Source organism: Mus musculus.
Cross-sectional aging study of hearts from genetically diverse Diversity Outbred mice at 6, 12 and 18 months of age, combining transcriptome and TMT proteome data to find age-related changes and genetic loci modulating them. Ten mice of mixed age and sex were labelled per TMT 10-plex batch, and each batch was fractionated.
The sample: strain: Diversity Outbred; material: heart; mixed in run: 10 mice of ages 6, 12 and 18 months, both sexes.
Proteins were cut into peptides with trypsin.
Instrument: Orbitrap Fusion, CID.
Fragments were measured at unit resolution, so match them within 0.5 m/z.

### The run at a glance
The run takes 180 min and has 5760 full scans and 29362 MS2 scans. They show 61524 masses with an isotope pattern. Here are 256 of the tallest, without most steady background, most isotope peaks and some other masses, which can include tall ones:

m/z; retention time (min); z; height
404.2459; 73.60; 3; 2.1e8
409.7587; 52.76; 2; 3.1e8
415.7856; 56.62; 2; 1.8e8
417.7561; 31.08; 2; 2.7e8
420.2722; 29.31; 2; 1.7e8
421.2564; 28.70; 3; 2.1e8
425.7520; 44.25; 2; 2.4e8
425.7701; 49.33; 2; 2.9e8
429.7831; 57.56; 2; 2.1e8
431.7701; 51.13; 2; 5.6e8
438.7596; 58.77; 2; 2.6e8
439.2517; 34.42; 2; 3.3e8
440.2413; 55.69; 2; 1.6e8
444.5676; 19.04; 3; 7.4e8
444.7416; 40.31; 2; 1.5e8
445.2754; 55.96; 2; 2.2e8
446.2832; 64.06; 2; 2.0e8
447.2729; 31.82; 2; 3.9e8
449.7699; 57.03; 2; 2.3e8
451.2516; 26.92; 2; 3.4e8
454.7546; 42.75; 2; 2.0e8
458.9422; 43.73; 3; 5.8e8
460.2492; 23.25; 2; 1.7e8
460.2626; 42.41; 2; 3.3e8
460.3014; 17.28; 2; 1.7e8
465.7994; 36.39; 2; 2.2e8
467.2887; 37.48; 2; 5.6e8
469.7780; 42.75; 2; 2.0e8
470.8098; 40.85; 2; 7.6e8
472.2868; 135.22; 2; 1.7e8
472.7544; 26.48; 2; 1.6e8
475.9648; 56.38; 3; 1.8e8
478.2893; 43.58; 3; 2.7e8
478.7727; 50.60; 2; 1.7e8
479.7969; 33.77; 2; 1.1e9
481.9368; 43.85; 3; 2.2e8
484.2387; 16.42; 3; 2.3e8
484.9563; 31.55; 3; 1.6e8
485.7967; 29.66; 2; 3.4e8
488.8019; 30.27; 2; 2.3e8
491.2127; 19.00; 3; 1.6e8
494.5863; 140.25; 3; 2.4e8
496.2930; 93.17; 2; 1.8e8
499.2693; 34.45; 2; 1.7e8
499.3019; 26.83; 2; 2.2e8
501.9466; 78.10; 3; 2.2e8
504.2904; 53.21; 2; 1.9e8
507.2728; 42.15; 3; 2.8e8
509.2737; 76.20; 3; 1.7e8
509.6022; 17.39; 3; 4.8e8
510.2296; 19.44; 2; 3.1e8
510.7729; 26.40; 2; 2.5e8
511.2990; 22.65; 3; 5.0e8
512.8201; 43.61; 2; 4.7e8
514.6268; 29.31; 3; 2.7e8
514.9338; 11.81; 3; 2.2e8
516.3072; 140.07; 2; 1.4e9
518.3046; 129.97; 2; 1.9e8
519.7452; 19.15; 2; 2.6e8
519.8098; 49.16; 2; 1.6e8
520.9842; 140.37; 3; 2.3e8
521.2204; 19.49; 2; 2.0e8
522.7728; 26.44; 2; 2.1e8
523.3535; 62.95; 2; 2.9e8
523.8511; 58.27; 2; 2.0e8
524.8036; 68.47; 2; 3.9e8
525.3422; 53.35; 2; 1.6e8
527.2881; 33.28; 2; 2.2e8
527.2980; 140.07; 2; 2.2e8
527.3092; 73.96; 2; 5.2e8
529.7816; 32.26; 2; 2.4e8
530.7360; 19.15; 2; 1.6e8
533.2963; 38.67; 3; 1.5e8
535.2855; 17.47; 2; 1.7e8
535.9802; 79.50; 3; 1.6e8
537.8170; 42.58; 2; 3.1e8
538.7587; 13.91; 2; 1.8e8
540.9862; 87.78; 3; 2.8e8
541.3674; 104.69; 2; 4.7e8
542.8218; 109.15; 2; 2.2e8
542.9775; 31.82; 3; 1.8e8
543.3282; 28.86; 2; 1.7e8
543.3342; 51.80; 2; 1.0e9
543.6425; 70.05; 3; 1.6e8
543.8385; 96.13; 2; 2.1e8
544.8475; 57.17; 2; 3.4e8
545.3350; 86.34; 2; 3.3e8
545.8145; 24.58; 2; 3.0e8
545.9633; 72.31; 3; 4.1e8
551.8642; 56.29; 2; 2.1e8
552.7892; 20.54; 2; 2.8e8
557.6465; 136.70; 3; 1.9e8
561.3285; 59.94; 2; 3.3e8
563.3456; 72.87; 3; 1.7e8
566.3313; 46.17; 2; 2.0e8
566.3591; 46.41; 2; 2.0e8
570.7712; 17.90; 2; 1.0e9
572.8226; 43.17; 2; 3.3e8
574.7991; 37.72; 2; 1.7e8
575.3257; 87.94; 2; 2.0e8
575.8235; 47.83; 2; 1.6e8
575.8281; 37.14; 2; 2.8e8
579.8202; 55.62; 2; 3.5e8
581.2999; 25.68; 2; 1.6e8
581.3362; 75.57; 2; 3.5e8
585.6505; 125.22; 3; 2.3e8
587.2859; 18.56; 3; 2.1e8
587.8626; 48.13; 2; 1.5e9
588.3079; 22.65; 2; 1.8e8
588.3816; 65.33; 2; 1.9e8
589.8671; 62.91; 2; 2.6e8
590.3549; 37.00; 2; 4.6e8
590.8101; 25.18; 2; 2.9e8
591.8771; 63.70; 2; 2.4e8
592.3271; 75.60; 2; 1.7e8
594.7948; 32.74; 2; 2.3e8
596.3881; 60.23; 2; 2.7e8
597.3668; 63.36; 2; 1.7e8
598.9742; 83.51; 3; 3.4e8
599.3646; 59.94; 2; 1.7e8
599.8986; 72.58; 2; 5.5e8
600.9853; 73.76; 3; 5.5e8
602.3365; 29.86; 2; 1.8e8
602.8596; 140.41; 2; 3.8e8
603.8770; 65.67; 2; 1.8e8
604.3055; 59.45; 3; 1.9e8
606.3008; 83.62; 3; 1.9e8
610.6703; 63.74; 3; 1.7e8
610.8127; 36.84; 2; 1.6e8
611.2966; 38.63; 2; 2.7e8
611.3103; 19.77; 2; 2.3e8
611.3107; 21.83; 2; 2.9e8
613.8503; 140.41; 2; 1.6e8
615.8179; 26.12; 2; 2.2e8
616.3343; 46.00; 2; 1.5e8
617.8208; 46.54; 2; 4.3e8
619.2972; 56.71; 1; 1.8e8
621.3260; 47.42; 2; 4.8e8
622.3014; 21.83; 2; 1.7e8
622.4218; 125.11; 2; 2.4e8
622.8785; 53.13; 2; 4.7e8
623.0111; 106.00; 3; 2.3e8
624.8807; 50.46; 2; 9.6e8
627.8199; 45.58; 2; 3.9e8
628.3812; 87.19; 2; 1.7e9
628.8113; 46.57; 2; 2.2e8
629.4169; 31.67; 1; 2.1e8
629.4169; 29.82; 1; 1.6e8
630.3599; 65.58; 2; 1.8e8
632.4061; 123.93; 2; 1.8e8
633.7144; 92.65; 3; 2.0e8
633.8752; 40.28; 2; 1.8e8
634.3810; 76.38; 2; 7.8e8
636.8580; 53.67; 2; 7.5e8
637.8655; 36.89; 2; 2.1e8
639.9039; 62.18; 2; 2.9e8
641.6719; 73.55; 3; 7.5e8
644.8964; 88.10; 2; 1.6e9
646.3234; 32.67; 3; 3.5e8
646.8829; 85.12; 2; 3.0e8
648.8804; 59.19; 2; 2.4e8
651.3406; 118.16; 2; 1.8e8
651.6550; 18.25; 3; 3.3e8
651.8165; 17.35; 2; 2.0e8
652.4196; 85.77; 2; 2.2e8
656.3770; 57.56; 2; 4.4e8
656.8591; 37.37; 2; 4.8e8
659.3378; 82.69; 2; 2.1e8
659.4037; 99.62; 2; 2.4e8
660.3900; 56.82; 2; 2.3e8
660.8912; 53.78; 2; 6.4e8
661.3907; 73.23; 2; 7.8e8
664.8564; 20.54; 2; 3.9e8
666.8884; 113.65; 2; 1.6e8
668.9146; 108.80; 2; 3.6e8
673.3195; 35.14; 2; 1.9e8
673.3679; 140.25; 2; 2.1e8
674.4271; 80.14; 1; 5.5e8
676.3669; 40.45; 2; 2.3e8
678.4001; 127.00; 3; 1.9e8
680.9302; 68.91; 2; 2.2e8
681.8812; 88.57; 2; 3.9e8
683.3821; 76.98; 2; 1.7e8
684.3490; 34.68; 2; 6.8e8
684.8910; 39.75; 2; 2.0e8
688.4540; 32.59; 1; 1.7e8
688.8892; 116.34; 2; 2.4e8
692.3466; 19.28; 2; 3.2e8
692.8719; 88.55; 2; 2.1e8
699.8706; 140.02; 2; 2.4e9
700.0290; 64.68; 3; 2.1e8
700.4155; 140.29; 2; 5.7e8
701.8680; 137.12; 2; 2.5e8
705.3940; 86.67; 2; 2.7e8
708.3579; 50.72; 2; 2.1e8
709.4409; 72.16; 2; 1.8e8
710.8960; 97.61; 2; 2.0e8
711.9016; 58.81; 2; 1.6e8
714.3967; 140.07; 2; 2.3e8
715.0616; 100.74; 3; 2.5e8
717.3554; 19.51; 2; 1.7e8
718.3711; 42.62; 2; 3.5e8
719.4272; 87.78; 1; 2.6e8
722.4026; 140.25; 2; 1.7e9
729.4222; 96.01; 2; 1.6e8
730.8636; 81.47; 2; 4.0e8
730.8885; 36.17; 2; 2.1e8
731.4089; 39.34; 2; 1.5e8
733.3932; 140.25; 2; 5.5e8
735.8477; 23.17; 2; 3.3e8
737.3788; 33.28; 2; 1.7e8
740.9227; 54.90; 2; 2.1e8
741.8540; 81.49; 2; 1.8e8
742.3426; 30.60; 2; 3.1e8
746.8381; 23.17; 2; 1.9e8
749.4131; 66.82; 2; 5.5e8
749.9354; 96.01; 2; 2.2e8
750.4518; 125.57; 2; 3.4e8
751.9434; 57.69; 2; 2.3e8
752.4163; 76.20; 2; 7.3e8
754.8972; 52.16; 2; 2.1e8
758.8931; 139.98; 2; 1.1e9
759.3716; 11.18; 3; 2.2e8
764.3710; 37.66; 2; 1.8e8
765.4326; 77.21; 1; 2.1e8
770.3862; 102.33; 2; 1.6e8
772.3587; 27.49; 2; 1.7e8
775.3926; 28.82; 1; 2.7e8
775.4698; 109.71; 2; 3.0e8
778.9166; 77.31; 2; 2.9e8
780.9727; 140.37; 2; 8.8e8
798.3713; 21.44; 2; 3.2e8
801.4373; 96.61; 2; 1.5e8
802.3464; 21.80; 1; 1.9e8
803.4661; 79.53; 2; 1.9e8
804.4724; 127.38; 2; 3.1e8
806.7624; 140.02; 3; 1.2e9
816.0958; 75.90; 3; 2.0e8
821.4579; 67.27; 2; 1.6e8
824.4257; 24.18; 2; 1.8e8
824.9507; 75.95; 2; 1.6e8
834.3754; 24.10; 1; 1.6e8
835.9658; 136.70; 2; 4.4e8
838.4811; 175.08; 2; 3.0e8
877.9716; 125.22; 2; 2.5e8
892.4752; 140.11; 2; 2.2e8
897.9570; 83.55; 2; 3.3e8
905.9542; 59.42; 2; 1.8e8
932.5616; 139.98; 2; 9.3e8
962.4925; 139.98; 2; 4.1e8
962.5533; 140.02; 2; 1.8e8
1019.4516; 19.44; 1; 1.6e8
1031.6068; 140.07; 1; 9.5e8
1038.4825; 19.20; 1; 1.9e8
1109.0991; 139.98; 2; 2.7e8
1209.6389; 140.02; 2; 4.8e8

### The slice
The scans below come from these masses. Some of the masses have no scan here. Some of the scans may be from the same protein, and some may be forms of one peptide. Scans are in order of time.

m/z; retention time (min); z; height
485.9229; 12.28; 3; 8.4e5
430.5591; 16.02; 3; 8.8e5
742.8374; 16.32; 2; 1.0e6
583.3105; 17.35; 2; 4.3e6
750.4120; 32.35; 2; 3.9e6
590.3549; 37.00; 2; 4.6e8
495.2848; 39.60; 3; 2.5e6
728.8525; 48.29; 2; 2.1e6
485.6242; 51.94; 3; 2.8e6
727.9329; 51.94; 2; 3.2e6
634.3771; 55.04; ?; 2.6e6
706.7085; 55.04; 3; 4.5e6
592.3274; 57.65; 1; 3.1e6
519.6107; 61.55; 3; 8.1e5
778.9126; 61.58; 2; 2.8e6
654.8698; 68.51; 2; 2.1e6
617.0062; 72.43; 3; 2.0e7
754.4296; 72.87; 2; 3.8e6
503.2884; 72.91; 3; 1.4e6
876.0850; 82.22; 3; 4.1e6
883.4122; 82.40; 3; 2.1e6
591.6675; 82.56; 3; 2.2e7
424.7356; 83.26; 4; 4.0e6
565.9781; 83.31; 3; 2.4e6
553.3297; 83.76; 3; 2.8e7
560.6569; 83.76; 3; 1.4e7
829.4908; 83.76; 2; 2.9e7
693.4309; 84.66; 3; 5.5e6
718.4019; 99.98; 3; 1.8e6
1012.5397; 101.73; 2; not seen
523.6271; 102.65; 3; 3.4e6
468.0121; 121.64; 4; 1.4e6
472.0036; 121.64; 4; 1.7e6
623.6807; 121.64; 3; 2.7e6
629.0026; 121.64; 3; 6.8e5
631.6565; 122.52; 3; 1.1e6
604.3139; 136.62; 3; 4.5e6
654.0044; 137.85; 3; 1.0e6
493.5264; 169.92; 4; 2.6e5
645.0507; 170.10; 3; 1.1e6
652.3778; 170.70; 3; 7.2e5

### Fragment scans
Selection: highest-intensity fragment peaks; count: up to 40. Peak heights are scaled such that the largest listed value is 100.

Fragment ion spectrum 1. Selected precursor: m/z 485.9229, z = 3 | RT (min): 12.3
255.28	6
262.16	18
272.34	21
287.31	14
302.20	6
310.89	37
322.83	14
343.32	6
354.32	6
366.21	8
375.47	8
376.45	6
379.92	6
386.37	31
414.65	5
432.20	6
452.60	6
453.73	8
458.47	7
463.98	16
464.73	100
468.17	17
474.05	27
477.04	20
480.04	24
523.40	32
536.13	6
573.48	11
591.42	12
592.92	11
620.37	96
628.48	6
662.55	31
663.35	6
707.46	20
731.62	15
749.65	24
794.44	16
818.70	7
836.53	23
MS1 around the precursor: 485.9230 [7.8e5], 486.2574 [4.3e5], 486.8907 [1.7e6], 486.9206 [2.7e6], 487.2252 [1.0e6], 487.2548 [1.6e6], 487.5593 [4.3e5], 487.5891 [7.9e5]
Assignments:
272.34	y2 +PR
386.37	y3 +N
523.40	y4 +H
262.16	y4++
620.37	y5 +P
310.89	y5++
707.46	y6 +S
354.32	y6++
794.44	y7 +S
591.42	b3 +[TMT6plex]-M[Oxidation]IT
662.55	b4 +A
749.65	b5 +S
375.47	b5++
836.53	b6 +S
536.13	b8++ +PH
592.92	b9++ +N
255.28	y2-NH3
573.48	b3-H2O
366.21	b5-H2O++
458.47	b7-H2O++
480.04	prec-H2O+++
Best candidate: [TMT6plex]-M[Oxidation]ITASSPHNPR
Estimated confidence: near certain
From: Renalase (Rnls, A7RDN6)

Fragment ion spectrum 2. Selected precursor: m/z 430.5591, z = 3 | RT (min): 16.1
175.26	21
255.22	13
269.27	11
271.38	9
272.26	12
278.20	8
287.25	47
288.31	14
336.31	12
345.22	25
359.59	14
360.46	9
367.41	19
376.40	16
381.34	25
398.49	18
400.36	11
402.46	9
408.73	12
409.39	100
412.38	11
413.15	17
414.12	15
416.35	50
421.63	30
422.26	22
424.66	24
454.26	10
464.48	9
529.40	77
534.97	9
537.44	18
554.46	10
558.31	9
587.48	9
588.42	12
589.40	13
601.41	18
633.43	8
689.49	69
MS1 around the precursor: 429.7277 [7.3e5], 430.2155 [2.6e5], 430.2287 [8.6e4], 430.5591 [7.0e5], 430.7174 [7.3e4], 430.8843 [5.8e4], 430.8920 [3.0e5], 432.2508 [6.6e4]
Assignments:
175.26	y1 +R
288.31	y2 +I
416.35	y3 +Q
529.40	y4 +I
689.49	y5 +C[Carbamidomethyl]
345.22	y5++
601.41	b3 +[TMT6plex]-M[Oxidation]SH
381.34	b4++ +C[Carbamidomethyl]
558.31	b7++ +IQI
424.66	prec-H2O+++
Best candidate: [TMT6plex]-M[Oxidation]SHC[Carbamidomethyl]IQIR
Estimated confidence: near certain
From: Pregnancy zone protein (Pzp, Q61838)

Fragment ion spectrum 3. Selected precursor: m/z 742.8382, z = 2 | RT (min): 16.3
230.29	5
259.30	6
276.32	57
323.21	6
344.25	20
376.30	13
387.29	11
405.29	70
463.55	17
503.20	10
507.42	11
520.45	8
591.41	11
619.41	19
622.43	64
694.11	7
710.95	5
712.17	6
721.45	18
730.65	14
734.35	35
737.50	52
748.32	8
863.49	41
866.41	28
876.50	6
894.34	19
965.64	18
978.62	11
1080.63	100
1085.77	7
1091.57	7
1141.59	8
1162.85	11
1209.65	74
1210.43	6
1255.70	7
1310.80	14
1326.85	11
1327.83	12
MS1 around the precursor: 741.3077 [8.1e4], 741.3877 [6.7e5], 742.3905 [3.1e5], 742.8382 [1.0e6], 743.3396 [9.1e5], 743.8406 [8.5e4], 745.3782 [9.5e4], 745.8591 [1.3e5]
Assignments:
276.32	y2 +TR
405.29	y3 +E
520.45	y4 +D
619.41	y5 +V
748.32	y6 +E
863.49	y7 +D
978.62	y8 +D
1141.59	y9 +Y
344.25	b1 +[TMT6plex]-N
507.42	b2 +Y
622.43	b3 +D
737.50	b4 +D
866.41	b5 +E
965.64	b6 +V
1080.63	b7 +D
1209.65	b8 +E
1310.80	b9 +T
259.30	y2-NH3
387.29	y3-H2O
Best candidate: [TMT6plex]-NYDDEVDETR
Estimated confidence: near certain
From: Titin (Ttn, A2ASS6)

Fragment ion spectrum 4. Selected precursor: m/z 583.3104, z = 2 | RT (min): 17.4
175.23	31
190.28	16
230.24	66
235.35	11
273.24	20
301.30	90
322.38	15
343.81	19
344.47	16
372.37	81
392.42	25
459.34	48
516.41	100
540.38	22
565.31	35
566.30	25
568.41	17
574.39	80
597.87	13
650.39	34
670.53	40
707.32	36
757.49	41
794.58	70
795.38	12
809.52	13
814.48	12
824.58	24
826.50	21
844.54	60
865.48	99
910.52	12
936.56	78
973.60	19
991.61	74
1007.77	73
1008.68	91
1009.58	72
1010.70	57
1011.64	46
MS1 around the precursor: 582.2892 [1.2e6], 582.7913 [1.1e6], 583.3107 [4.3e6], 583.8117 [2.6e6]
Assignments:
175.23	y1 +R
322.38	y2 +F
650.39	y6
707.32	y7 +G
794.58	y8 +S
865.48	y9 +A
301.30	b1 +[TMT6plex]-A
372.37	b2 +A
459.34	b3 +S
516.41	b4 +G
670.53	b6 +PG
757.49	b7 +S
844.54	b8 +S
991.61	b9 +F
826.50	b8-H2O
973.60	b9-H2O
273.24	a1
344.47	a2
574.39	prec-H2O++
795.38	y8 13C
Best candidate: [TMT6plex]-AASGPGSSFR
Estimated confidence: near certain
From: Pregnancy zone protein (Pzp, Q61838)

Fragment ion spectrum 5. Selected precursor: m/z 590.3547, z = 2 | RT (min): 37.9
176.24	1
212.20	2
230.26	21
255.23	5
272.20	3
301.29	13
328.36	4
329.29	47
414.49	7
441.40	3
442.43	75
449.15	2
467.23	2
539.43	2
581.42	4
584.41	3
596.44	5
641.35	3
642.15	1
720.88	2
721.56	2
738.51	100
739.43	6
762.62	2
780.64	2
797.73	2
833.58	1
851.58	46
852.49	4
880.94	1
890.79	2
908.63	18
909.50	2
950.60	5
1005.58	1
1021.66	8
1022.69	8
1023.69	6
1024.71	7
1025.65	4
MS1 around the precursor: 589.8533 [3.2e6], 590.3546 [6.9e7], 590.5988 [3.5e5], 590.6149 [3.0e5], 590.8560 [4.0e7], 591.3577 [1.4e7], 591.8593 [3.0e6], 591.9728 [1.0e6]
Assignments:
272.20	y2 +PR
584.41	y5 +PSQ
641.35	y6 +G
738.51	y7 +P
851.58	y8 +L
329.29	b1 +[TMT6plex]-V
442.43	b2 +L
539.43	b3 +P
596.44	b4 +G
780.64	b6 +PS
908.63	b7 +Q
255.23	y2-NH3
833.58	y8-H2O
301.29	a1
414.49	a2
581.42	prec-H2O++
642.15	y6 13C
739.43	y7 13C
852.49	y8 13C
909.50	b7 13C
Best candidate: [TMT6plex]-VLPGPSQPR
Estimated confidence: near certain
From: LIM domain-binding protein 3 (Ldb3, Q9JKS4)

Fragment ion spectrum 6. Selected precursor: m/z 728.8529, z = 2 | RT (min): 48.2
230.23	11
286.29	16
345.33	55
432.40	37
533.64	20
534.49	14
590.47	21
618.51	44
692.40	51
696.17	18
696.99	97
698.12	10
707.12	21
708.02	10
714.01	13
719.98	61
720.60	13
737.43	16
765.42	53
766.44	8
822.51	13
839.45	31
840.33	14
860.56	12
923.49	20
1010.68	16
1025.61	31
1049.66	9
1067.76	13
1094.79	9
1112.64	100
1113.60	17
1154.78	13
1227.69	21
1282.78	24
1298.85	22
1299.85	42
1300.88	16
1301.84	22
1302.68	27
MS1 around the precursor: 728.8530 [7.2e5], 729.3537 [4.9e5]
Assignments:
692.40	y7
839.45	y8 +F
1025.61	y9 +W
1112.64	y10 +S
345.33	b1 +[TMT6plex]-N[Deamidated]
432.40	b2 +S
618.51	b3 +W
765.42	b4 +F
822.51	b5 +G
923.49	b6 +T
1010.68	b7 +S
1067.76	b8 +G
1154.78	b9 +S
1282.78	b10 +Q
286.29	y2-NH3
1049.66	b8-H2O
590.47	a3
737.43	a4
719.98	prec-H2O++
766.44	b4 13C
840.33	y8 13C
1113.60	y10 13C
Best candidate: [TMT6plex]-N[Deamidated]SWFGTSGSQR
Estimated confidence: near certain
From: Serine protease HTRA2, mitochondrial (Htra2, Q9JIY5)

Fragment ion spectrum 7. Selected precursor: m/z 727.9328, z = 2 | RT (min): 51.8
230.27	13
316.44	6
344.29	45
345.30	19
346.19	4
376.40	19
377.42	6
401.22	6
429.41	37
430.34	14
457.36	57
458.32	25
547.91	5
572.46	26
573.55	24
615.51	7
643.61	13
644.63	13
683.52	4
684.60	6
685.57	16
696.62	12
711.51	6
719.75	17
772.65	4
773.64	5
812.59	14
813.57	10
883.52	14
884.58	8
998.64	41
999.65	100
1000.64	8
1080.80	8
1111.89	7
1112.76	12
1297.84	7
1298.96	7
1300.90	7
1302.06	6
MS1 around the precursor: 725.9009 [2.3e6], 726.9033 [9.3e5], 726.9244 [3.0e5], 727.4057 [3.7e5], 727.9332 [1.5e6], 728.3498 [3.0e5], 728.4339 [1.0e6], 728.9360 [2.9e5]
Assignments:
376.40	y1 +K[TMT6plex]
572.46	y3 +PV
643.61	y4 +A
772.65	y5 +E
998.64	y7 +PE
1111.89	y8 +I
344.29	b1 +[TMT6plex]-N
457.36	b2 +I
683.52	b4 +PE
812.59	b5 +E
883.52	b6 +A
316.44	a1
429.41	a2
719.75	prec-NH3++
377.42	y1 13C
Best candidate: [TMT6plex]-NIPEEAPVK[TMT6plex]
Estimated confidence: near certain
From: NAD(P) transhydrogenase, mitochondrial (Nnt, Q61941)

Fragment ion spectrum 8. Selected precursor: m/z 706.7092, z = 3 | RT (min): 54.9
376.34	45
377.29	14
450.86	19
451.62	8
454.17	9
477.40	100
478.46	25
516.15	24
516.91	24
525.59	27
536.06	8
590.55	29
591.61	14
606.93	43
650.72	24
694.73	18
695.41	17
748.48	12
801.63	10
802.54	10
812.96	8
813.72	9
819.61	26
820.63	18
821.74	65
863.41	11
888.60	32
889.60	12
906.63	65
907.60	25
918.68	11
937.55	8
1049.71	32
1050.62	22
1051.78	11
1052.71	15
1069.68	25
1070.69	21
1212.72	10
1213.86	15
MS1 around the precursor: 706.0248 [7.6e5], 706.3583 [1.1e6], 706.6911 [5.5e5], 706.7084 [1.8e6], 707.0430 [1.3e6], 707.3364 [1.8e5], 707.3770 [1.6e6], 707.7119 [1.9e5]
Assignments:
376.34	y1 +K[TMT6plex]
477.40	y2 +T
590.55	y3 +I
819.61	y5 +NN[Deamidated]
906.63	y6 +S
1069.68	y7 +Y
748.48	b5
1049.71	b8 +STL
525.59	b8++
1212.72	b9 +Y
606.93	b9++
650.72	b10++ +S
821.74	b13++ +NN[Deamidated]I
801.63	y5-H2O
802.54	y5-NH3
888.60	y6-H2O
478.46	y2 13C
591.61	y3 13C
907.60	y6 13C
1050.62	b8 13C
1070.69	y7 13C
Best candidate: [TMT6plex]-M[Oxidation]ATQASTLYSNN[Deamidated]ITK[TMT6plex]
Estimated confidence: likely
Runners-up: [TMT6plex]-M[Oxidation]ATQASTLYSN[Deamidated]NITK[TMT6plex] (long shot)
The fragments leave the site open.
From: NAD(P) transhydrogenase, mitochondrial (Nnt, Q61941)

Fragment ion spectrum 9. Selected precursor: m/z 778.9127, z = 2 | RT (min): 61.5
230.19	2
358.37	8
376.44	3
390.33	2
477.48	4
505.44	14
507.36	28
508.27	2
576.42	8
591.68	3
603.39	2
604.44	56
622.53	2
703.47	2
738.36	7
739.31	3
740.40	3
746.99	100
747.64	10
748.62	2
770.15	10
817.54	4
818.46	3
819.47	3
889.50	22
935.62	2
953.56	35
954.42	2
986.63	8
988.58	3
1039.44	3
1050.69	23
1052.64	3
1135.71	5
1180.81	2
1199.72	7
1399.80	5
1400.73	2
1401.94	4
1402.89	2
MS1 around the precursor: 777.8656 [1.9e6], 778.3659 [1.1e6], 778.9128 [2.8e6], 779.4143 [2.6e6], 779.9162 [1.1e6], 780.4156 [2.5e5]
Assignments:
376.44	y1 +K[TMT6plex]
507.36	y2 +M
622.53	y3 +D
953.56	y6 +PM[Oxidation]S
1052.64	y7 +V
1199.72	y8 +F
505.44	b2 +[TMT6plex]-QF
604.44	b3 +V
935.62	b6 +PM[Oxidation]S
1050.69	b7 +D
576.42	a3
770.15	prec-H2O++
508.27	y2 13C
954.42	y6 13C
Best candidate: [TMT6plex]-QFVPM[Oxidation]SDMK[TMT6plex]
Estimated confidence: near certain
From: Titin (Ttn, A2ASS6)

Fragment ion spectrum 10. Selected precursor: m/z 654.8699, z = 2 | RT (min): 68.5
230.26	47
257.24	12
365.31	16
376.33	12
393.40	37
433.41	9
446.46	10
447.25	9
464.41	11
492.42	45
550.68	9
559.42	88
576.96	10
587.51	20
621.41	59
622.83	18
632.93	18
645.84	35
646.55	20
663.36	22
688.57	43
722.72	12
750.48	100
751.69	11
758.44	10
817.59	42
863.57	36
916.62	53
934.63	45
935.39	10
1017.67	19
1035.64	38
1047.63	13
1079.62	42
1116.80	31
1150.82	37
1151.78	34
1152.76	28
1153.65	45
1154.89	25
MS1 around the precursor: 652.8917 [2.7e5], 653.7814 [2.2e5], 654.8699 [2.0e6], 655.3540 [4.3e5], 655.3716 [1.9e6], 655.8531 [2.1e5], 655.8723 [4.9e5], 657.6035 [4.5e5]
Assignments:
446.46	y4
559.42	y5 +L
688.57	y6 +E
817.59	y7 +E
916.62	y8 +V
393.40	b1 +[TMT6plex]-Y
492.42	b2 +V
621.41	b3 +E
750.48	b4 +E
863.57	b5 +L
934.63	b6 +A
1035.64	b7 +T
257.24	y2-NH3
1017.67	b7-H2O
365.31	a1
464.41	a2
645.84	prec-H2O++
Best candidate: [TMT6plex]-YVEELATVR
Estimated confidence: near certain
From: Myosin XVIIIb (Myo18b, E9PV66)

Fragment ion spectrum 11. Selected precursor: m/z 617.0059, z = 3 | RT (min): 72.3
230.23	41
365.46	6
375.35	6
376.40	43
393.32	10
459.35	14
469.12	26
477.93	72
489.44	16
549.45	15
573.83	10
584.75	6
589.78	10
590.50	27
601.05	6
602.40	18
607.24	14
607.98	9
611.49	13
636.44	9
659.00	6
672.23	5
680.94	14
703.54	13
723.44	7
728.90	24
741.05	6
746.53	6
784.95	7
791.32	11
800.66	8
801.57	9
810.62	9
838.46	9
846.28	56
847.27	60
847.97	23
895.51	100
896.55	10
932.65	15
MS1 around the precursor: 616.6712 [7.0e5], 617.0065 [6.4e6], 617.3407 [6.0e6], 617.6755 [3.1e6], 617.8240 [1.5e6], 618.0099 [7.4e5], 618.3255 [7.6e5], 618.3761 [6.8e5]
Assignments:
376.40	y1 +K[TMT6plex]
489.44	y2 +I
590.50	y3 +T
703.54	y4 +L
932.65	y6 +QT
607.24	y9++ +GSD[Cation:Na]
393.32	b1 +[TMT6plex]-Y
549.45	b3 +GV
636.44	b4 +S
459.35	b7++ +GSD[Cation:Na]
573.83	b9++ +QT
680.94	b11++ +LT
365.46	a1
Best candidate: [TMT6plex]-YGVSGSDQTLTIK[TMT6plex], carrying a sodium ion in place of a proton (+21.982 Da) at an undetermined site
Estimated confidence: very likely
From: Titin (Ttn, A2ASS6)

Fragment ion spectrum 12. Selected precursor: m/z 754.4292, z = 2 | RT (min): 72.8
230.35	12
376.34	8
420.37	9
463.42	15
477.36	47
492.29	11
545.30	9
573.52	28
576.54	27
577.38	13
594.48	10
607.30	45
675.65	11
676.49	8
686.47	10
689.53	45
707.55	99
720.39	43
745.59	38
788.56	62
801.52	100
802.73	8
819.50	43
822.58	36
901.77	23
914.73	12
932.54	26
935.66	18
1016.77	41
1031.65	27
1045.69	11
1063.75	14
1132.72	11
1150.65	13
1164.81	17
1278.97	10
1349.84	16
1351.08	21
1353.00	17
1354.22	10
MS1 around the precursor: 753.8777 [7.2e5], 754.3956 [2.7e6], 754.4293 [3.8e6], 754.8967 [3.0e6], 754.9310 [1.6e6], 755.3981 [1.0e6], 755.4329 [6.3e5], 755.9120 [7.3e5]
Assignments:
376.34	y1 +K[TMT6plex]
463.42	y2 +S
594.48	y3 +M
707.55	y4 +L
822.58	y5 +D
935.66	y6 +L
1063.75	y7 +Q
1164.81	y8 +T
573.52	b3 +[TMT6plex]-NTQ
686.47	b4 +L
801.52	b5 +D
914.73	b6 +L
1045.69	b7 +M
1132.72	b8 +S
576.54	y3-H2O
545.30	a3
745.59	prec-H2O++
577.38	y3-H2O 13C
Best candidate: [TMT6plex]-NTQLDLMSK[TMT6plex]
Estimated confidence: near certain
From: Acylglycerol kinase, mitochondrial (Agk, Q9ESW4)

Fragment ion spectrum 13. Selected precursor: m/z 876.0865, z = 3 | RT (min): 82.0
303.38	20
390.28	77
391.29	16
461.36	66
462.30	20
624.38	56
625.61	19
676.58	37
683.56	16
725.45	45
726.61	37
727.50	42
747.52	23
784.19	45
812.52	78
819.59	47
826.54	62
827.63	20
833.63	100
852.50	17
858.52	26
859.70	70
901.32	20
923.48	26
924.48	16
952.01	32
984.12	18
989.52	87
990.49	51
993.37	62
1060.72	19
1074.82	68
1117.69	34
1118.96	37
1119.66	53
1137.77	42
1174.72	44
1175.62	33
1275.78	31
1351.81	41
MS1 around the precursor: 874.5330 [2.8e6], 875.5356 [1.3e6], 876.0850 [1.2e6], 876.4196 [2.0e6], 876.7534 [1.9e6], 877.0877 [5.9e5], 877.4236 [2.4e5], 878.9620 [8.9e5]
Assignments:
303.38	y2 +QR
390.28	y3 +S
461.36	y4 +A
624.38	y5 +Y
725.45	y6 +T
826.54	y7 +T
989.52	y8 +Y
1060.72	y9 +A
1117.69	y10 +G
1174.72	y11 +G
1275.78	y12 +T
923.48	b7
1137.77	b9 +TL
1351.81	b11 +DV
676.58	b11++
784.19	b14++ +TGG
819.59	b15++ +A
901.32	b16++ +Y
1118.96	b20++
1074.82	b19-H2O++
852.50	b6 or y16++
391.29	y3 13C
462.30	y4 13C
827.63	y7 13C
924.48	b7 13C
990.49	y8 13C
1175.62	y11 13C
Best candidate: [TMT6plex]-GEASDYATLDVTGGAYTTYASQR
Estimated confidence: near certain
From: Titin (Ttn, A2ASS6)

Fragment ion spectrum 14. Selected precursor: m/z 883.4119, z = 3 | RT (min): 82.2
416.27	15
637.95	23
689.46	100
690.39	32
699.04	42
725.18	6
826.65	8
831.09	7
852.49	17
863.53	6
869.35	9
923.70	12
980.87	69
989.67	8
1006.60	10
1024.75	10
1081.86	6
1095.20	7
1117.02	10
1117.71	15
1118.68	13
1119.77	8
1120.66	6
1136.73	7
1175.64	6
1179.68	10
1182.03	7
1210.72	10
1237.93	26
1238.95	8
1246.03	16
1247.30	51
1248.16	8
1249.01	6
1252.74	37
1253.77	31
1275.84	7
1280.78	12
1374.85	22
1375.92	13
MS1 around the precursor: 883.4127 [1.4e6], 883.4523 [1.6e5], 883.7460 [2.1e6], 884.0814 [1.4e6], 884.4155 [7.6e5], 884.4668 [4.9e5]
Against scan 13, this peptide measures about 21.98 Da heavier. Shared peaks include scan 13's b7, y7, y8, y10 and y12.
Assignments:
826.65	y7
989.67	y8 +Y
1117.71	y10 +GA
1275.84	y12 +TG
1374.85	y13 +V
863.53	y16++ +TLD[Cation:Na]
980.87	y18++ +YA
1081.86	y20++ +SD
1117.02	y21++ +A
416.27	b2 +[TMT6plex]-GE
689.46	b5 +ASD
852.49	b6 +Y
923.70	b7 +A
1024.75	b8 +T
1237.93	b22++
1006.60	b8-H2O
690.39	b5 13C
1118.68	y10 13C
1375.92	y13 13C
Best candidate: [TMT6plex]-GEASDYATLDVTGGAYTTYASQR + a sodium ion in place of a proton (+21.982 Da) (site open)
Estimated confidence: very likely
From: Titin (Ttn, A2ASS6)

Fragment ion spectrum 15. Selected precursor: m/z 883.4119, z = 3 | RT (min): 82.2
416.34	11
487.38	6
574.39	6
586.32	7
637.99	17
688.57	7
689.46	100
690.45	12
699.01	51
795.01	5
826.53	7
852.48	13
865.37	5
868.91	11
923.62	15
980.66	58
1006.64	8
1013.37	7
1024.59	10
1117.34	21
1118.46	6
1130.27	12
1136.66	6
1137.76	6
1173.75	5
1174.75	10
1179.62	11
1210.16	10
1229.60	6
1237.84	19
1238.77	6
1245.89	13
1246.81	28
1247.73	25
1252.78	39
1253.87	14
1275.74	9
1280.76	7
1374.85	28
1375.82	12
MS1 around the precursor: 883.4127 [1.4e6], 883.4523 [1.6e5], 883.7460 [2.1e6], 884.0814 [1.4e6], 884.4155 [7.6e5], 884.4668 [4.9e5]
The same precursor as scan 14 and at about the same time. Shared peaks include scan 14's b7, b8, b22++, y7, y12, y13, y18++ and y21++.
Assignments:
826.53	y7
1174.75	y11
1275.74	y12 +T
1374.85	y13 +V
980.66	y18++
1117.34	y21++ +ASD
416.34	b2 +[TMT6plex]-GE
487.38	b3 +A
574.39	b4 +S
689.46	b5 +D
852.48	b6 +Y
923.62	b7 +A
1024.59	b8 +T
1137.76	b9 +L
795.01	b14++
1013.37	b18++
1130.27	b20++ +YA
1173.75	b21++ +S
1237.84	b22++ +Q
1006.64	b8-H2O
690.45	b5 13C
1375.82	y13 13C
Best candidate: [TMT6plex]-GEASDYATLDVTGGAYTTYASQR with a sodium ion in place of a proton (+21.982 Da) (unlocalised)
Estimated confidence: very likely
From: Titin (Ttn, A2ASS6)

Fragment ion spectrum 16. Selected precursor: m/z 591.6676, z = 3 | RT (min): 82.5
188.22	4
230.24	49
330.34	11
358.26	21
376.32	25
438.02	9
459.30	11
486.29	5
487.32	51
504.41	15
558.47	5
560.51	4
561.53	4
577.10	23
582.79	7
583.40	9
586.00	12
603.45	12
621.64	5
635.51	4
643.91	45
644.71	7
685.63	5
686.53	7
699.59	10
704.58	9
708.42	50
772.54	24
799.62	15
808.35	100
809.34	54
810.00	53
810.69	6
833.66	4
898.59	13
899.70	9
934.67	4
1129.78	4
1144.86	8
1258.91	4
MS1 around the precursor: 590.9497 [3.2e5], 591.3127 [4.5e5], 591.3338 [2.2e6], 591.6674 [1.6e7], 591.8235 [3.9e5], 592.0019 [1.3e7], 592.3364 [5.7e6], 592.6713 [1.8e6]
Assignments: no assignments
Best candidate: no reliable match

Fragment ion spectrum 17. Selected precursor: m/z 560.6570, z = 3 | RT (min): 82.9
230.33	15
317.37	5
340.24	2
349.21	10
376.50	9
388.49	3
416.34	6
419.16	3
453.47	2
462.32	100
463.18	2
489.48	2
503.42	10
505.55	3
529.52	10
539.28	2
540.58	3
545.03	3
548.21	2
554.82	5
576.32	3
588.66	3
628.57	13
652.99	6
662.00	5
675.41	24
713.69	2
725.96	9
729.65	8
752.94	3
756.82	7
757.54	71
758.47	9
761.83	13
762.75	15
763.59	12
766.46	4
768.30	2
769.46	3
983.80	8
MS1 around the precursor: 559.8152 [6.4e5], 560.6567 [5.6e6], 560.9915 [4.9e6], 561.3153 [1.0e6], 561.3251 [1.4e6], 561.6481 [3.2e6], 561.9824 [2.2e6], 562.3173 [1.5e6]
Assignments:
376.50	y1 +K[TMT6plex]
505.55	y2 +E
675.41	y4 +GI
462.32	y6++ +PE[Cation:Na]
317.37	b1 +[TMT6plex]-S
416.34	b2 +V
529.52	b3 +I
628.57	b4 +V
757.54	b5 +E
503.42	b7++ +PE[Cation:Na]
588.66	b9++ +GI
652.99	b10++ +E
388.49	a2
758.47	b5 13C
Best candidate: [TMT6plex]-SVIVEPEGIEK[TMT6plex] plus a sodium ion in place of a proton (+21.982 Da), site not determined
Estimated confidence: very likely
From: Pregnancy zone protein (Pzp, Q61838)

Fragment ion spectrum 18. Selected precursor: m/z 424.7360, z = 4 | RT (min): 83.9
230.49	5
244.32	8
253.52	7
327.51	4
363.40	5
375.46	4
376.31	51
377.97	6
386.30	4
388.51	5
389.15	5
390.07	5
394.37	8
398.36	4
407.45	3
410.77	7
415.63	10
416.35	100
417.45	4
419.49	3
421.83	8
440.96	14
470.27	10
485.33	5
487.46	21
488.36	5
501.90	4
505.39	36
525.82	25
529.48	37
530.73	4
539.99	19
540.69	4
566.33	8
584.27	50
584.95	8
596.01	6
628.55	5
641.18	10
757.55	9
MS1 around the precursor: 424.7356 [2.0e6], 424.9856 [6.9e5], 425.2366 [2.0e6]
Compared with scan 17, this peptide measures about 15.97 Da heavier. The peaks in common include that scan's b2, b3, b4, b5, y1 and y2. Moved by the same mass, divided by the ion's charge: that scan's y6++ to 470.27.
Assignments:
376.31	y1 +K[TMT6plex]
505.39	y2 +E
421.83	y5++ +E[Cation:Ca]GI
470.27	y6++ +P
584.27	y8++ +VE
641.18	y9++ +I
416.35	b2 +[TMT6plex]-SV
529.48	b3 +I
628.55	b4 +V
757.55	b5 +E
539.99	b8++ +PE[Cation:Ca]G
487.46	y2-H2O
525.82	y7-H2O++
398.36	b2-H2O
417.45	b2 13C
Best candidate: [TMT6plex]-SVIVEPEGIEK[TMT6plex] and a calcium ion in place of two protons (+37.947 Da), position not fixed by the fragments
Estimated confidence: very likely
From: Pregnancy zone protein (Pzp, Q61838)

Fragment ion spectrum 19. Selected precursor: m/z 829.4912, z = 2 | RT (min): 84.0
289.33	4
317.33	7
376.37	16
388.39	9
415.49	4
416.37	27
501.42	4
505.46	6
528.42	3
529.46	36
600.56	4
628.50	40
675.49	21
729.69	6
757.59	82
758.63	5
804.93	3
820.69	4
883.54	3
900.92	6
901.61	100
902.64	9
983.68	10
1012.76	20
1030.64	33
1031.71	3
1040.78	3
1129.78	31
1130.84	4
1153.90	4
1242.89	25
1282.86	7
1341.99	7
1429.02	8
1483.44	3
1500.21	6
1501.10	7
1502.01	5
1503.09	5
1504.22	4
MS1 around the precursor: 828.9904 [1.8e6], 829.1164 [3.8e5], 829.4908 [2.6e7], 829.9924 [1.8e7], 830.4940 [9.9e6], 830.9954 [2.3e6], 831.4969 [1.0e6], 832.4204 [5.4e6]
Relative to scan 17, the neutral mass is about 21.98 Da lighter. The peaks in common include that scan's b1, b2, b3, b4, b5, y1, y2 and y4.
Assignments:
376.37	y1 +K[TMT6plex]
505.46	y2 +E
675.49	y4 +GI
901.61	y6 +PE
1030.64	y7 +E
1129.78	y8 +V
1242.89	y9 +I
1341.99	y10 +V
317.33	b1 +[TMT6plex]-S
416.37	b2 +V
529.46	b3 +I
628.50	b4 +V
757.59	b5 +E
983.68	b7 +PE
1040.78	b8 +G
1153.90	b9 +I
1282.86	b10 +E
883.54	y6-H2O
289.33	a1
388.39	a2
501.42	a3
1012.76	y7-H2O or a8
820.69	prec-H2O++
758.63	b5 13C
902.64	y6 13C
1031.71	y7 13C
1130.84	y8 13C
Best candidate: [TMT6plex]-SVIVEPEGIEK[TMT6plex]
Estimated confidence: near certain
From: Pregnancy zone protein (Pzp, Q61838)

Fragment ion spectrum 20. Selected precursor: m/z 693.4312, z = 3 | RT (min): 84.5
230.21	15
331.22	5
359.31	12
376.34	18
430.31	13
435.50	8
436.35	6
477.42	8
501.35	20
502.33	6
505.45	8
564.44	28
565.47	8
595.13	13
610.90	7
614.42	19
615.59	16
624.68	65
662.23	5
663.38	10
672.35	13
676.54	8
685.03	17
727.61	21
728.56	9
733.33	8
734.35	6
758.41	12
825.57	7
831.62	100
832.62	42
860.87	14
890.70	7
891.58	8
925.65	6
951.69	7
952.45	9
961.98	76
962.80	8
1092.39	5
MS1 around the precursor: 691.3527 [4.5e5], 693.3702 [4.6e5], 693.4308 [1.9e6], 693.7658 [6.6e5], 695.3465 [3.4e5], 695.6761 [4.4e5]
Assignments:
376.34	y1 +K[TMT6plex]
477.42	y2 +T
564.44	y3 +S
663.38	y4 +V
831.62	y6 +PA
595.13	y7++ +K[TMT6plex]
676.54	y8++ +Y
733.33	y9++ +L
860.87	y12++ +AAI
359.31	b1 +[TMT6plex]-E
430.31	b2 +A
501.35	b3 +A
614.42	b4 +I
727.61	b5 +L
890.70	b6 +Y
624.68	b7++ +K[TMT6plex]
758.41	b10++ +PAV
331.22	a1
502.33	b3 13C
565.47	y3 13C
728.56	b5 13C
832.62	y6 13C
Best candidate: [TMT6plex]-EAAILYK[TMT6plex]PAVSTK[TMT6plex]
Estimated confidence: near certain
From: Titin (Ttn, A2ASS6)

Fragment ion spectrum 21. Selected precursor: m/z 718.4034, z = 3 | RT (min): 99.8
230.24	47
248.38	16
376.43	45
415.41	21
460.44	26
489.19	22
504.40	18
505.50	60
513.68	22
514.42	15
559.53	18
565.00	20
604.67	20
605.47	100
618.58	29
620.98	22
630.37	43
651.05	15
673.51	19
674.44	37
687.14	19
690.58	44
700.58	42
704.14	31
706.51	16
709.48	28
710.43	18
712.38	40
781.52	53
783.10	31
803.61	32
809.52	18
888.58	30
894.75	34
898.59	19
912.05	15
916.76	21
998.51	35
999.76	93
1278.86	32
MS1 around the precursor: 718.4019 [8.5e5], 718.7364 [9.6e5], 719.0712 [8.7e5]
Assignments: no assignments
Best candidate: unassigned

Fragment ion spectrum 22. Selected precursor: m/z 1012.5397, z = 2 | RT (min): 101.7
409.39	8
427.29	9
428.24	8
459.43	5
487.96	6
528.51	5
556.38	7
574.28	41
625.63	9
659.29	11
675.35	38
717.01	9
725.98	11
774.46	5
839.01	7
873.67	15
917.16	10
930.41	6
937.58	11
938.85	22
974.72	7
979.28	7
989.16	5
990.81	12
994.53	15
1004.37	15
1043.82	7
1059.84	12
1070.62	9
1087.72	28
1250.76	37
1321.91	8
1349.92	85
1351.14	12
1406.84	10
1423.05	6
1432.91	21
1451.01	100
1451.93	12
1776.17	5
Assignments:
574.28	y5
675.35	y6 +T
774.46	y7 +V
937.58	y8 +Y
659.29	b4
873.67	b6 +TL
974.72	b7 +T
1087.72	b8 +L
1250.76	b9 +Y
1349.92	b10 +V
1451.01	b11 +T
725.98	b11++
839.01	b13++ +PE
1776.17	b14 +V
459.43	y4-H2O
556.38	y5-H2O
1070.62	b8-NH3
1432.91	b11-H2O
1321.91	a10
1423.05	a11
1451.93	b11 13C
Best candidate: [TMT6plex]-RGSETLTLYVTPEVTE
Estimated confidence: near certain
From: Serine protease HTRA2, mitochondrial (Htra2, Q9JIY5)

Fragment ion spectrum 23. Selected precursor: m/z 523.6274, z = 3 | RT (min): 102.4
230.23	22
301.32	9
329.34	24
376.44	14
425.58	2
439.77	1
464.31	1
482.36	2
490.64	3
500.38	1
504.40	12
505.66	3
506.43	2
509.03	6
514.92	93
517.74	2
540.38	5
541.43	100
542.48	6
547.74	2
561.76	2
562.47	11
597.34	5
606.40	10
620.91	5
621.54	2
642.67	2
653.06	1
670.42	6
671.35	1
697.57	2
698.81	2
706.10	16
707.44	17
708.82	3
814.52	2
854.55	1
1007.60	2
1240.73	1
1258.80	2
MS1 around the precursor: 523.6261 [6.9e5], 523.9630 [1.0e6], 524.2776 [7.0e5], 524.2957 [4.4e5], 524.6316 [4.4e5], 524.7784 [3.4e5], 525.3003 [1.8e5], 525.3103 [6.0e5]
Assignments:
376.44	y1 +K[TMT6plex]
562.47	y2 +W
814.52	y4 +TE[Cation:Na]
514.92	y6++ +TI
1240.73	y8 +PD
620.91	y8++
329.34	b1 +[TMT6plex]-V
541.43	b3 +PD
1007.60	b7
504.40	b7++
597.34	b8++ +W
301.32	a1
517.74	prec-H2O+++
542.48	b3 13C
Best candidate: [TMT6plex]-VPDTITEWK[TMT6plex] and a sodium ion in place of a proton (+21.982 Da), position not fixed by the fragments
Estimated confidence: very likely
From: Pregnancy zone protein (Pzp, Q61838) (or a close relative)

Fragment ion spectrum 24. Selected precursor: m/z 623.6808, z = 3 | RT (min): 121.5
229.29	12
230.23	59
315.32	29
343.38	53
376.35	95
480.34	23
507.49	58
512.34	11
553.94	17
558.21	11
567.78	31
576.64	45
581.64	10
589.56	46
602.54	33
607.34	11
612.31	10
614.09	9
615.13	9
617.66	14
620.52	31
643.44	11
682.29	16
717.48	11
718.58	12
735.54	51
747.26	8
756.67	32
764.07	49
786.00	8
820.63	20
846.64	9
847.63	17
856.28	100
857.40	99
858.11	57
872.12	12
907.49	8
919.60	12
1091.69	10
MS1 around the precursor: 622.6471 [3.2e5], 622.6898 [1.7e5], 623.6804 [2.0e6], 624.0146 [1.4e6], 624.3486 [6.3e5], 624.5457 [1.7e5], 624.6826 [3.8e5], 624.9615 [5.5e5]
Assignments:
376.35	y1 +K[TMT6plex]
507.49	y2 +M
620.52	y3 +I
735.54	y4 +D
614.09	y8++
764.07	y10++ +HY
343.38	b1 +[TMT6plex]-I
480.34	b2 +H
643.44	b3 +Y
756.67	b4 +L
567.78	b7++ +LNE[Cation:Na]
682.29	b9++ +DI
747.26	b10++ +M
602.54	y3-H2O
717.48	y4-H2O
718.58	y4-NH3
315.32	a1
Best candidate: [TMT6plex]-IHYLLNEDIMK[TMT6plex] plus a sodium ion in place of a proton (+21.982 Da), site not determined
Estimated confidence: very likely
From: Pregnancy zone protein (Pzp, Q61838)

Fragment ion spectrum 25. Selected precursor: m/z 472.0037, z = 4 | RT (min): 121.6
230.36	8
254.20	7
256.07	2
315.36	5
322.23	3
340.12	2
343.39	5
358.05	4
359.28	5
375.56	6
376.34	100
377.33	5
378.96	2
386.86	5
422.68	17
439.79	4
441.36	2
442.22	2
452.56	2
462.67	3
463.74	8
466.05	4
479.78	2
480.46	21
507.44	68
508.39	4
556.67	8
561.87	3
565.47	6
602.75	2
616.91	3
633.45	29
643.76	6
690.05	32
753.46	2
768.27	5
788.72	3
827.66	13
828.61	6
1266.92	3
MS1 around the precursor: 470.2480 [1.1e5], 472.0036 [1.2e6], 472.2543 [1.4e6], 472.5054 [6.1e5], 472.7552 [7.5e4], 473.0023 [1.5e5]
Compared with scan 24, the neutral mass is about 15.97 Da heavier. The peaks in common include that scan's b1, b2, y1 and y2. Shifted by that mass, divided by the ion's charge: scan 24's b9++ to 690.05.
Assignments:
376.34	y1 +K[TMT6plex]
507.44	y2 +M
254.20	y2++
565.47	y7++
343.39	b1 +[TMT6plex]-I
480.46	b2 +H
322.23	b3++ +Y
378.96	b4++ +L
633.45	b8++
690.05	b9++ +I
359.28	y1-NH3
315.36	a1
377.33	y1 13C
508.39	y2 13C
Best candidate: [TMT6plex]-IHYLLNEDIMK[TMT6plex], carrying a calcium ion in place of two protons (+37.947 Da) at an undetermined site
Estimated confidence: very likely
From: Pregnancy zone protein (Pzp, Q61838)

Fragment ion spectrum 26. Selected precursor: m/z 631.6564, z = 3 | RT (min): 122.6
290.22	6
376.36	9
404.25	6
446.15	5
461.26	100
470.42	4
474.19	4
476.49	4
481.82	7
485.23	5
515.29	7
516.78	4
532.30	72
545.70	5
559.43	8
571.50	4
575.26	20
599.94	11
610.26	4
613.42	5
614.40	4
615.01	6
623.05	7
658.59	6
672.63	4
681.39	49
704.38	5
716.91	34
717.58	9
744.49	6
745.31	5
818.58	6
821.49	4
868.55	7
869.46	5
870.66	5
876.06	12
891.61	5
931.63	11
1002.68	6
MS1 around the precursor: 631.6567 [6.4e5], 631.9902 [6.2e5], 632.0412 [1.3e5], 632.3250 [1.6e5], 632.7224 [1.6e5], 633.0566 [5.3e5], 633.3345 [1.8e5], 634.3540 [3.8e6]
Assignments:
290.22	y2 +DR
404.25	y3 +N
461.26	y4 +G
532.30	y5 +A
744.49	y7 +LV
891.61	y8 +M[Oxidation]
481.82	y9++ +A
559.43	b3 +[TMT6plex]-SEL
818.58	b6 +SDG
931.63	b7 +I
1002.68	b8 +A
575.26	b9++ +M[Oxidation]
681.39	b11++ +LV
716.91	b12++ +A
515.29	y5-NH3
613.42	y6-H2O
623.05	b10-H2O++
Best candidate: [TMT6plex]-SELSDGIAM[Oxidation]LVAGNDR
Estimated confidence: near certain
From: Tripartite motif-containing protein 54 (Trim54, Q9ERP3)

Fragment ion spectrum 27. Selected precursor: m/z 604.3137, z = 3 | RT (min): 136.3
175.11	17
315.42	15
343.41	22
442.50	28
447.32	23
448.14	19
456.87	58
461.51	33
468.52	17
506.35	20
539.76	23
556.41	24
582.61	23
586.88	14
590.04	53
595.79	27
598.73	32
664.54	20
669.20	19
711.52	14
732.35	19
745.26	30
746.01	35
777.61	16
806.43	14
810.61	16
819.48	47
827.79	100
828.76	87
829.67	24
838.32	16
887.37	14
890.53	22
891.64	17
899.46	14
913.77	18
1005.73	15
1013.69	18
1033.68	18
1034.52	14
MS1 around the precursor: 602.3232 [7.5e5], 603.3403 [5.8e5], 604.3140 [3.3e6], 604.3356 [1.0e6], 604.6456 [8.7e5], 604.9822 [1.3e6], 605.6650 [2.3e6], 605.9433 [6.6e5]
Assignments: no assignments
Best candidate: no peptide assigned

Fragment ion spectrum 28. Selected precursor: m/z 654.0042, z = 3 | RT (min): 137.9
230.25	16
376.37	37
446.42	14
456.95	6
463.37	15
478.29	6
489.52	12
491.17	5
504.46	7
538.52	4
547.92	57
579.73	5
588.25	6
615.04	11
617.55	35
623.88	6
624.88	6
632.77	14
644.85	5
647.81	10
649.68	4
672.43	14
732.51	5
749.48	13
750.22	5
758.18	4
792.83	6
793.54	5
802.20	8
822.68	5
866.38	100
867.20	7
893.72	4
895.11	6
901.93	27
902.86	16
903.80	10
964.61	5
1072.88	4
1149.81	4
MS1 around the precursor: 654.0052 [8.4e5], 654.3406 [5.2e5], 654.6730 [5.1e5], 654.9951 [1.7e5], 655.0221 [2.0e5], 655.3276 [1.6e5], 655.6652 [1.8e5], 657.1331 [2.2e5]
Assignments:
376.37	y1 +K[TMT6plex]
489.52	y2 +L
617.55	y3 +Q
866.38	y12++
672.43	b11++ or y9++
Best candidate: [Acetyl]-GEMEQLRQEAEQLK[TMT6plex]
Estimated confidence: very likely
From: Guanine nucleotide-binding protein G(I)/G(S)/G(T) subunit beta-3 (Gnb3, Q61011)

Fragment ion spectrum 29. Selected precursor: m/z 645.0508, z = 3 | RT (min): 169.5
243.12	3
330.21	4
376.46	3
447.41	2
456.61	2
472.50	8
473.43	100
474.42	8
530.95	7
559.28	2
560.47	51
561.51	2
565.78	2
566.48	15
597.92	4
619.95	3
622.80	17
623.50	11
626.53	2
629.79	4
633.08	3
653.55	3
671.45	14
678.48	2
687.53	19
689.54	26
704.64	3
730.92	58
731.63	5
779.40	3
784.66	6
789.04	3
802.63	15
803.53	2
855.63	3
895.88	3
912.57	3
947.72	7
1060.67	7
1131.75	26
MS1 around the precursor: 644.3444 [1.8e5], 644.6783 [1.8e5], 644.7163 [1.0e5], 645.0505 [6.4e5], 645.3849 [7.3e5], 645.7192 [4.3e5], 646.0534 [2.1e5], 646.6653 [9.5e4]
Assignments:
376.46	y1 +K[TMT6plex]
473.43	y2 +P
560.47	y3 +S
689.54	y4 +E
802.63	y5 +L
704.64	b4
947.72	b6 +DQ
1060.67	b7 +L
530.95	b7++
1131.75	b8 +A
566.48	b8++
622.80	b9++ +L
687.53	b10++ +E
730.92	b11++ +S
671.45	y4-H2O
784.66	y5-H2O
855.63	y6-H2O
678.48	b10-H2O++
561.51	y3 13C
803.53	y5 13C
Best candidate: [TMT6plex]-ILTFDQLALESPK[TMT6plex]
Estimated confidence: near certain
From: Large ribosomal subunit protein eL18 (Rpl18, P35980)

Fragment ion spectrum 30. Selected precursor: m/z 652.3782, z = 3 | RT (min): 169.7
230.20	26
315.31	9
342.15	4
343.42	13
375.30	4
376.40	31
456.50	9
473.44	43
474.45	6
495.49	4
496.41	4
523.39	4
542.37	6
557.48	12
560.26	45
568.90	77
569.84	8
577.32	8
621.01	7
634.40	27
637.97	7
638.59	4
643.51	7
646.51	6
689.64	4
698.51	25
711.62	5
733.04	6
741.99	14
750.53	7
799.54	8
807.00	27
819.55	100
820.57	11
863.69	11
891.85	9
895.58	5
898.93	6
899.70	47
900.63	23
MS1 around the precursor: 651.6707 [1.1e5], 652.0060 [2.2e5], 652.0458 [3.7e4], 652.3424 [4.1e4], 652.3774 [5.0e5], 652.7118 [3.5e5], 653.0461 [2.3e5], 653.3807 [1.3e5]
Compared with scan 29, this peptide measures about 21.98 Da heavier. Recurring here: that scan's y1 and y2. Moved by the same mass, divided by the ion's charge: that scan's b10++ to 698.51, y4 to 711.62.
Assignments:
376.40	y1 +K[TMT6plex]
473.44	y2 +P
711.62	y4 +E[Cation:Na]S
895.58	y6 +AL
568.90	y8++ +QL
750.53	y11++ +TFD
807.00	y12++ +L
343.42	b1 +[TMT6plex]-I
456.50	b2 +L
557.48	b3 +T
819.55	b5 +FD
698.51	b10++
542.37	y3-H2O
689.64	b10-H2O++
733.04	b11-H2O++
315.31	a1
646.51	prec-H2O+++
820.57	b5 13C
Best candidate: [TMT6plex]-ILTFDQLALESPK[TMT6plex] with a sodium ion in place of a proton (+21.982 Da); the site is not settled
Estimated confidence: very likely
From: Large ribosomal subunit protein eL18 (Rpl18, P35980)

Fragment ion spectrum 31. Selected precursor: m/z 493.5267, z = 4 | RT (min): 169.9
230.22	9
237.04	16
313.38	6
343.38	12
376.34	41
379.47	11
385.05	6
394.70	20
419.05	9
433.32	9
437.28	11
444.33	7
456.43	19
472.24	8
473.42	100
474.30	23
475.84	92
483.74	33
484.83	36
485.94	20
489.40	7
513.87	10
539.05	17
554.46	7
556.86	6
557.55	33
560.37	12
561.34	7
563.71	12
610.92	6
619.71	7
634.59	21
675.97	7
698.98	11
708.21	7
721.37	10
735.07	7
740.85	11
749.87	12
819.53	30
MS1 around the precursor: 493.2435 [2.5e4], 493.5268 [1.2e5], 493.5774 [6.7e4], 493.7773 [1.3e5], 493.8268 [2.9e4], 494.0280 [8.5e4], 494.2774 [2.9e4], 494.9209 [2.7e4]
Relative to scan 29, the neutral mass is about 37.95 Da heavier. Recurring here: that scan's y1, y2 and y3.
Assignments:
376.34	y1 +K[TMT6plex]
473.42	y2 +P
560.37	y3 +S
634.59	y9++
708.21	y10++ +F
343.38	b1 +[TMT6plex]-I
819.53	b5
698.98	y10-H2O++
456.43	b2 or y6++
557.55	b3 or b8-H2O++
Best candidate: [TMT6plex]-ILTFDQLALESPK[TMT6plex], carrying a calcium ion in place of two protons (+37.947 Da) at an undetermined site
Estimated confidence: very likely
From: Large ribosomal subunit protein eL18 (Rpl18, P35980)

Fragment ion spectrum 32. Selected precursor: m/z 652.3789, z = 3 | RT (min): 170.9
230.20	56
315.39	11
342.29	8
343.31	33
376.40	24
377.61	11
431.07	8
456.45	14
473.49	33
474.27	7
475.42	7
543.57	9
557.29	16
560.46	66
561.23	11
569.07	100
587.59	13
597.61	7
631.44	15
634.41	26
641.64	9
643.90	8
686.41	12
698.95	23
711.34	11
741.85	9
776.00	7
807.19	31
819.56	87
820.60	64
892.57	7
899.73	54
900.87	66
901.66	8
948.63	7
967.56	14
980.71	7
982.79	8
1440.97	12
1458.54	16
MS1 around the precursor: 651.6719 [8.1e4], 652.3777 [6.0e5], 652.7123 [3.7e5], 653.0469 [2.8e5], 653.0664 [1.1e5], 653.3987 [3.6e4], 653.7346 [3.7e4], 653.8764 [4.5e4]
Assignments: no assignments
Best candidate: no peptide assigned

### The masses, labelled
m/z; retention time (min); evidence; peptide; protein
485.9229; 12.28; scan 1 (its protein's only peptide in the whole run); [TMT6plex]-M[Oxidation]ITASSPHNPR; Rnls (rests on one peptide)
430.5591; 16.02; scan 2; [TMT6plex]-M[Oxidation]SHC[Carbamidomethyl]IQIR; Pzp
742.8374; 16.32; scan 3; [TMT6plex]-NYDDEVDETR; Ttn
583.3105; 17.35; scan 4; [TMT6plex]-AASGPGSSFR; Pzp
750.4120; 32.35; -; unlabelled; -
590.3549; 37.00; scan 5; [TMT6plex]-VLPGPSQPR; Ldb3
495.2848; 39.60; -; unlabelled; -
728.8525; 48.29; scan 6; [TMT6plex]-N[Deamidated]SWFGTSGSQR; Htra2
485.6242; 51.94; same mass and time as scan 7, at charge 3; [TMT6plex]-NIPEEAPVK[TMT6plex]; Nnt
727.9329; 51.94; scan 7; [TMT6plex]-NIPEEAPVK[TMT6plex]; Nnt
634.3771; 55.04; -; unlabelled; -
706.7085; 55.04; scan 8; [TMT6plex]-M[Oxidation]ATQASTLYSNN[Deamidated]ITK[TMT6plex] (site uncertain); Nnt
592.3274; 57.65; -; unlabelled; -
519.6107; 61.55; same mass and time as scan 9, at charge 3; [TMT6plex]-QFVPM[Oxidation]SDMK[TMT6plex]; Ttn
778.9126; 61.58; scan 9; [TMT6plex]-QFVPM[Oxidation]SDMK[TMT6plex]; Ttn
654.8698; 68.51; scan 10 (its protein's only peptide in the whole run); [TMT6plex]-YVEELATVR; Myo18b (rests on one peptide)
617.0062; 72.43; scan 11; [TMT6plex]-YGVSGSDQTLTIK[TMT6plex] with a sodium ion in place of a proton (+21.982 Da) (unlocalised); Ttn
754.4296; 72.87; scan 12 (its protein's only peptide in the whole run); [TMT6plex]-NTQLDLMSK[TMT6plex]; Agk (rests on one peptide)
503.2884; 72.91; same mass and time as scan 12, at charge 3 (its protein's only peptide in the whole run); [TMT6plex]-NTQLDLMSK[TMT6plex]; Agk (rests on one peptide)
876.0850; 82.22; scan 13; [TMT6plex]-GEASDYATLDVTGGAYTTYASQR; Ttn
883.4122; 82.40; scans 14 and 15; [TMT6plex]-GEASDYATLDVTGGAYTTYASQR + a sodium ion in place of a proton (+21.982 Da) (site open); Ttn
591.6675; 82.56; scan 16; unlabelled; -
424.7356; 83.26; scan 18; [TMT6plex]-SVIVEPEGIEK[TMT6plex] with a calcium ion in place of two protons (+37.947 Da) (unlocalised); Pzp
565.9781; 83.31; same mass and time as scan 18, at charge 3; [TMT6plex]-SVIVEPEGIEK[TMT6plex] with a calcium ion in place of two protons (+37.947 Da) (unlocalised); Pzp
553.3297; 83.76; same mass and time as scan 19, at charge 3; [TMT6plex]-SVIVEPEGIEK[TMT6plex]; Pzp
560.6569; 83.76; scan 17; [TMT6plex]-SVIVEPEGIEK[TMT6plex] and a sodium ion in place of a proton (+21.982 Da), position not fixed by the fragments; Pzp
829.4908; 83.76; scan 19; [TMT6plex]-SVIVEPEGIEK[TMT6plex]; Pzp
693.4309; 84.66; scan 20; [TMT6plex]-EAAILYK[TMT6plex]PAVSTK[TMT6plex]; Ttn
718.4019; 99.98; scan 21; unlabelled; -
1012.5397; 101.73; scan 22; [TMT6plex]-RGSETLTLYVTPEVTE; Htra2
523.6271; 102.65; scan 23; [TMT6plex]-VPDTITEWK[TMT6plex] with a sodium ion in place of a proton (+21.982 Da); the site is not settled; Pzp (or a close relative)
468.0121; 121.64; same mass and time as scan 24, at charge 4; [TMT6plex]-IHYLLNEDIMK[TMT6plex] with a sodium ion in place of a proton (+21.982 Da); the site is not settled; Pzp
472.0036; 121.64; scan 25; [TMT6plex]-IHYLLNEDIMK[TMT6plex] with a calcium ion in place of two protons (+37.947 Da); the site is not settled; Pzp
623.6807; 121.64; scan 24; [TMT6plex]-IHYLLNEDIMK[TMT6plex] plus a sodium ion in place of a proton (+21.982 Da), site not determined; Pzp
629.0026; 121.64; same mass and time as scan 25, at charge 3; [TMT6plex]-IHYLLNEDIMK[TMT6plex] with a calcium ion in place of two protons (+37.947 Da); the site is not settled; Pzp
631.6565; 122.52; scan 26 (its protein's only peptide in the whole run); [TMT6plex]-SELSDGIAM[Oxidation]LVAGNDR; Trim54 (rests on one peptide)
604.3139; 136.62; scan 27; unlabelled; -
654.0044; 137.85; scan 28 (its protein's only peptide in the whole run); [Acetyl]-GEMEQLRQEAEQLK[TMT6plex]; Gnb3 (rests on one peptide)
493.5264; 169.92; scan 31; [TMT6plex]-ILTFDQLALESPK[TMT6plex] with a calcium ion in place of two protons (+37.947 Da) (unlocalised); Rpl18
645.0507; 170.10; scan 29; [TMT6plex]-ILTFDQLALESPK[TMT6plex]; Rpl18
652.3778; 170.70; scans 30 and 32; [TMT6plex]-ILTFDQLALESPK[TMT6plex] and a sodium ion in place of a proton (+21.982 Da), position not fixed by the fragments; Rpl18

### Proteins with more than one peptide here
- Scans 2, 4, 17, 18, 19, 23, 24 and 25: 5 peptides of Pregnancy zone protein (Pzp, Q61838). These scans cover residues 477-487, 709-718, 770-778, 830-837 and 914-924 of its 1495 residues. 1 of the peptides could also come from a close relative.
- Scans 3, 9, 11, 13, 14, 15 and 20: 5 peptides of Titin (Ttn, A2ASS6). These scans cover residues 33012-33021, 33725-33737, 33781-33789, 34242-34264 and 34874-34886 of its 35213 residues.
- Scans 6 and 22: 2 peptides of Serine protease HTRA2, mitochondrial (Htra2, Q9JIY5). These scans cover residues 349-359 and 443-458 of its 458 residues.
- Scans 7 and 8: 2 peptides of NAD(P) transhydrogenase, mitochondrial (Nnt, Q61941). These scans cover residues 380-394 and 443-451 of its 1086 residues.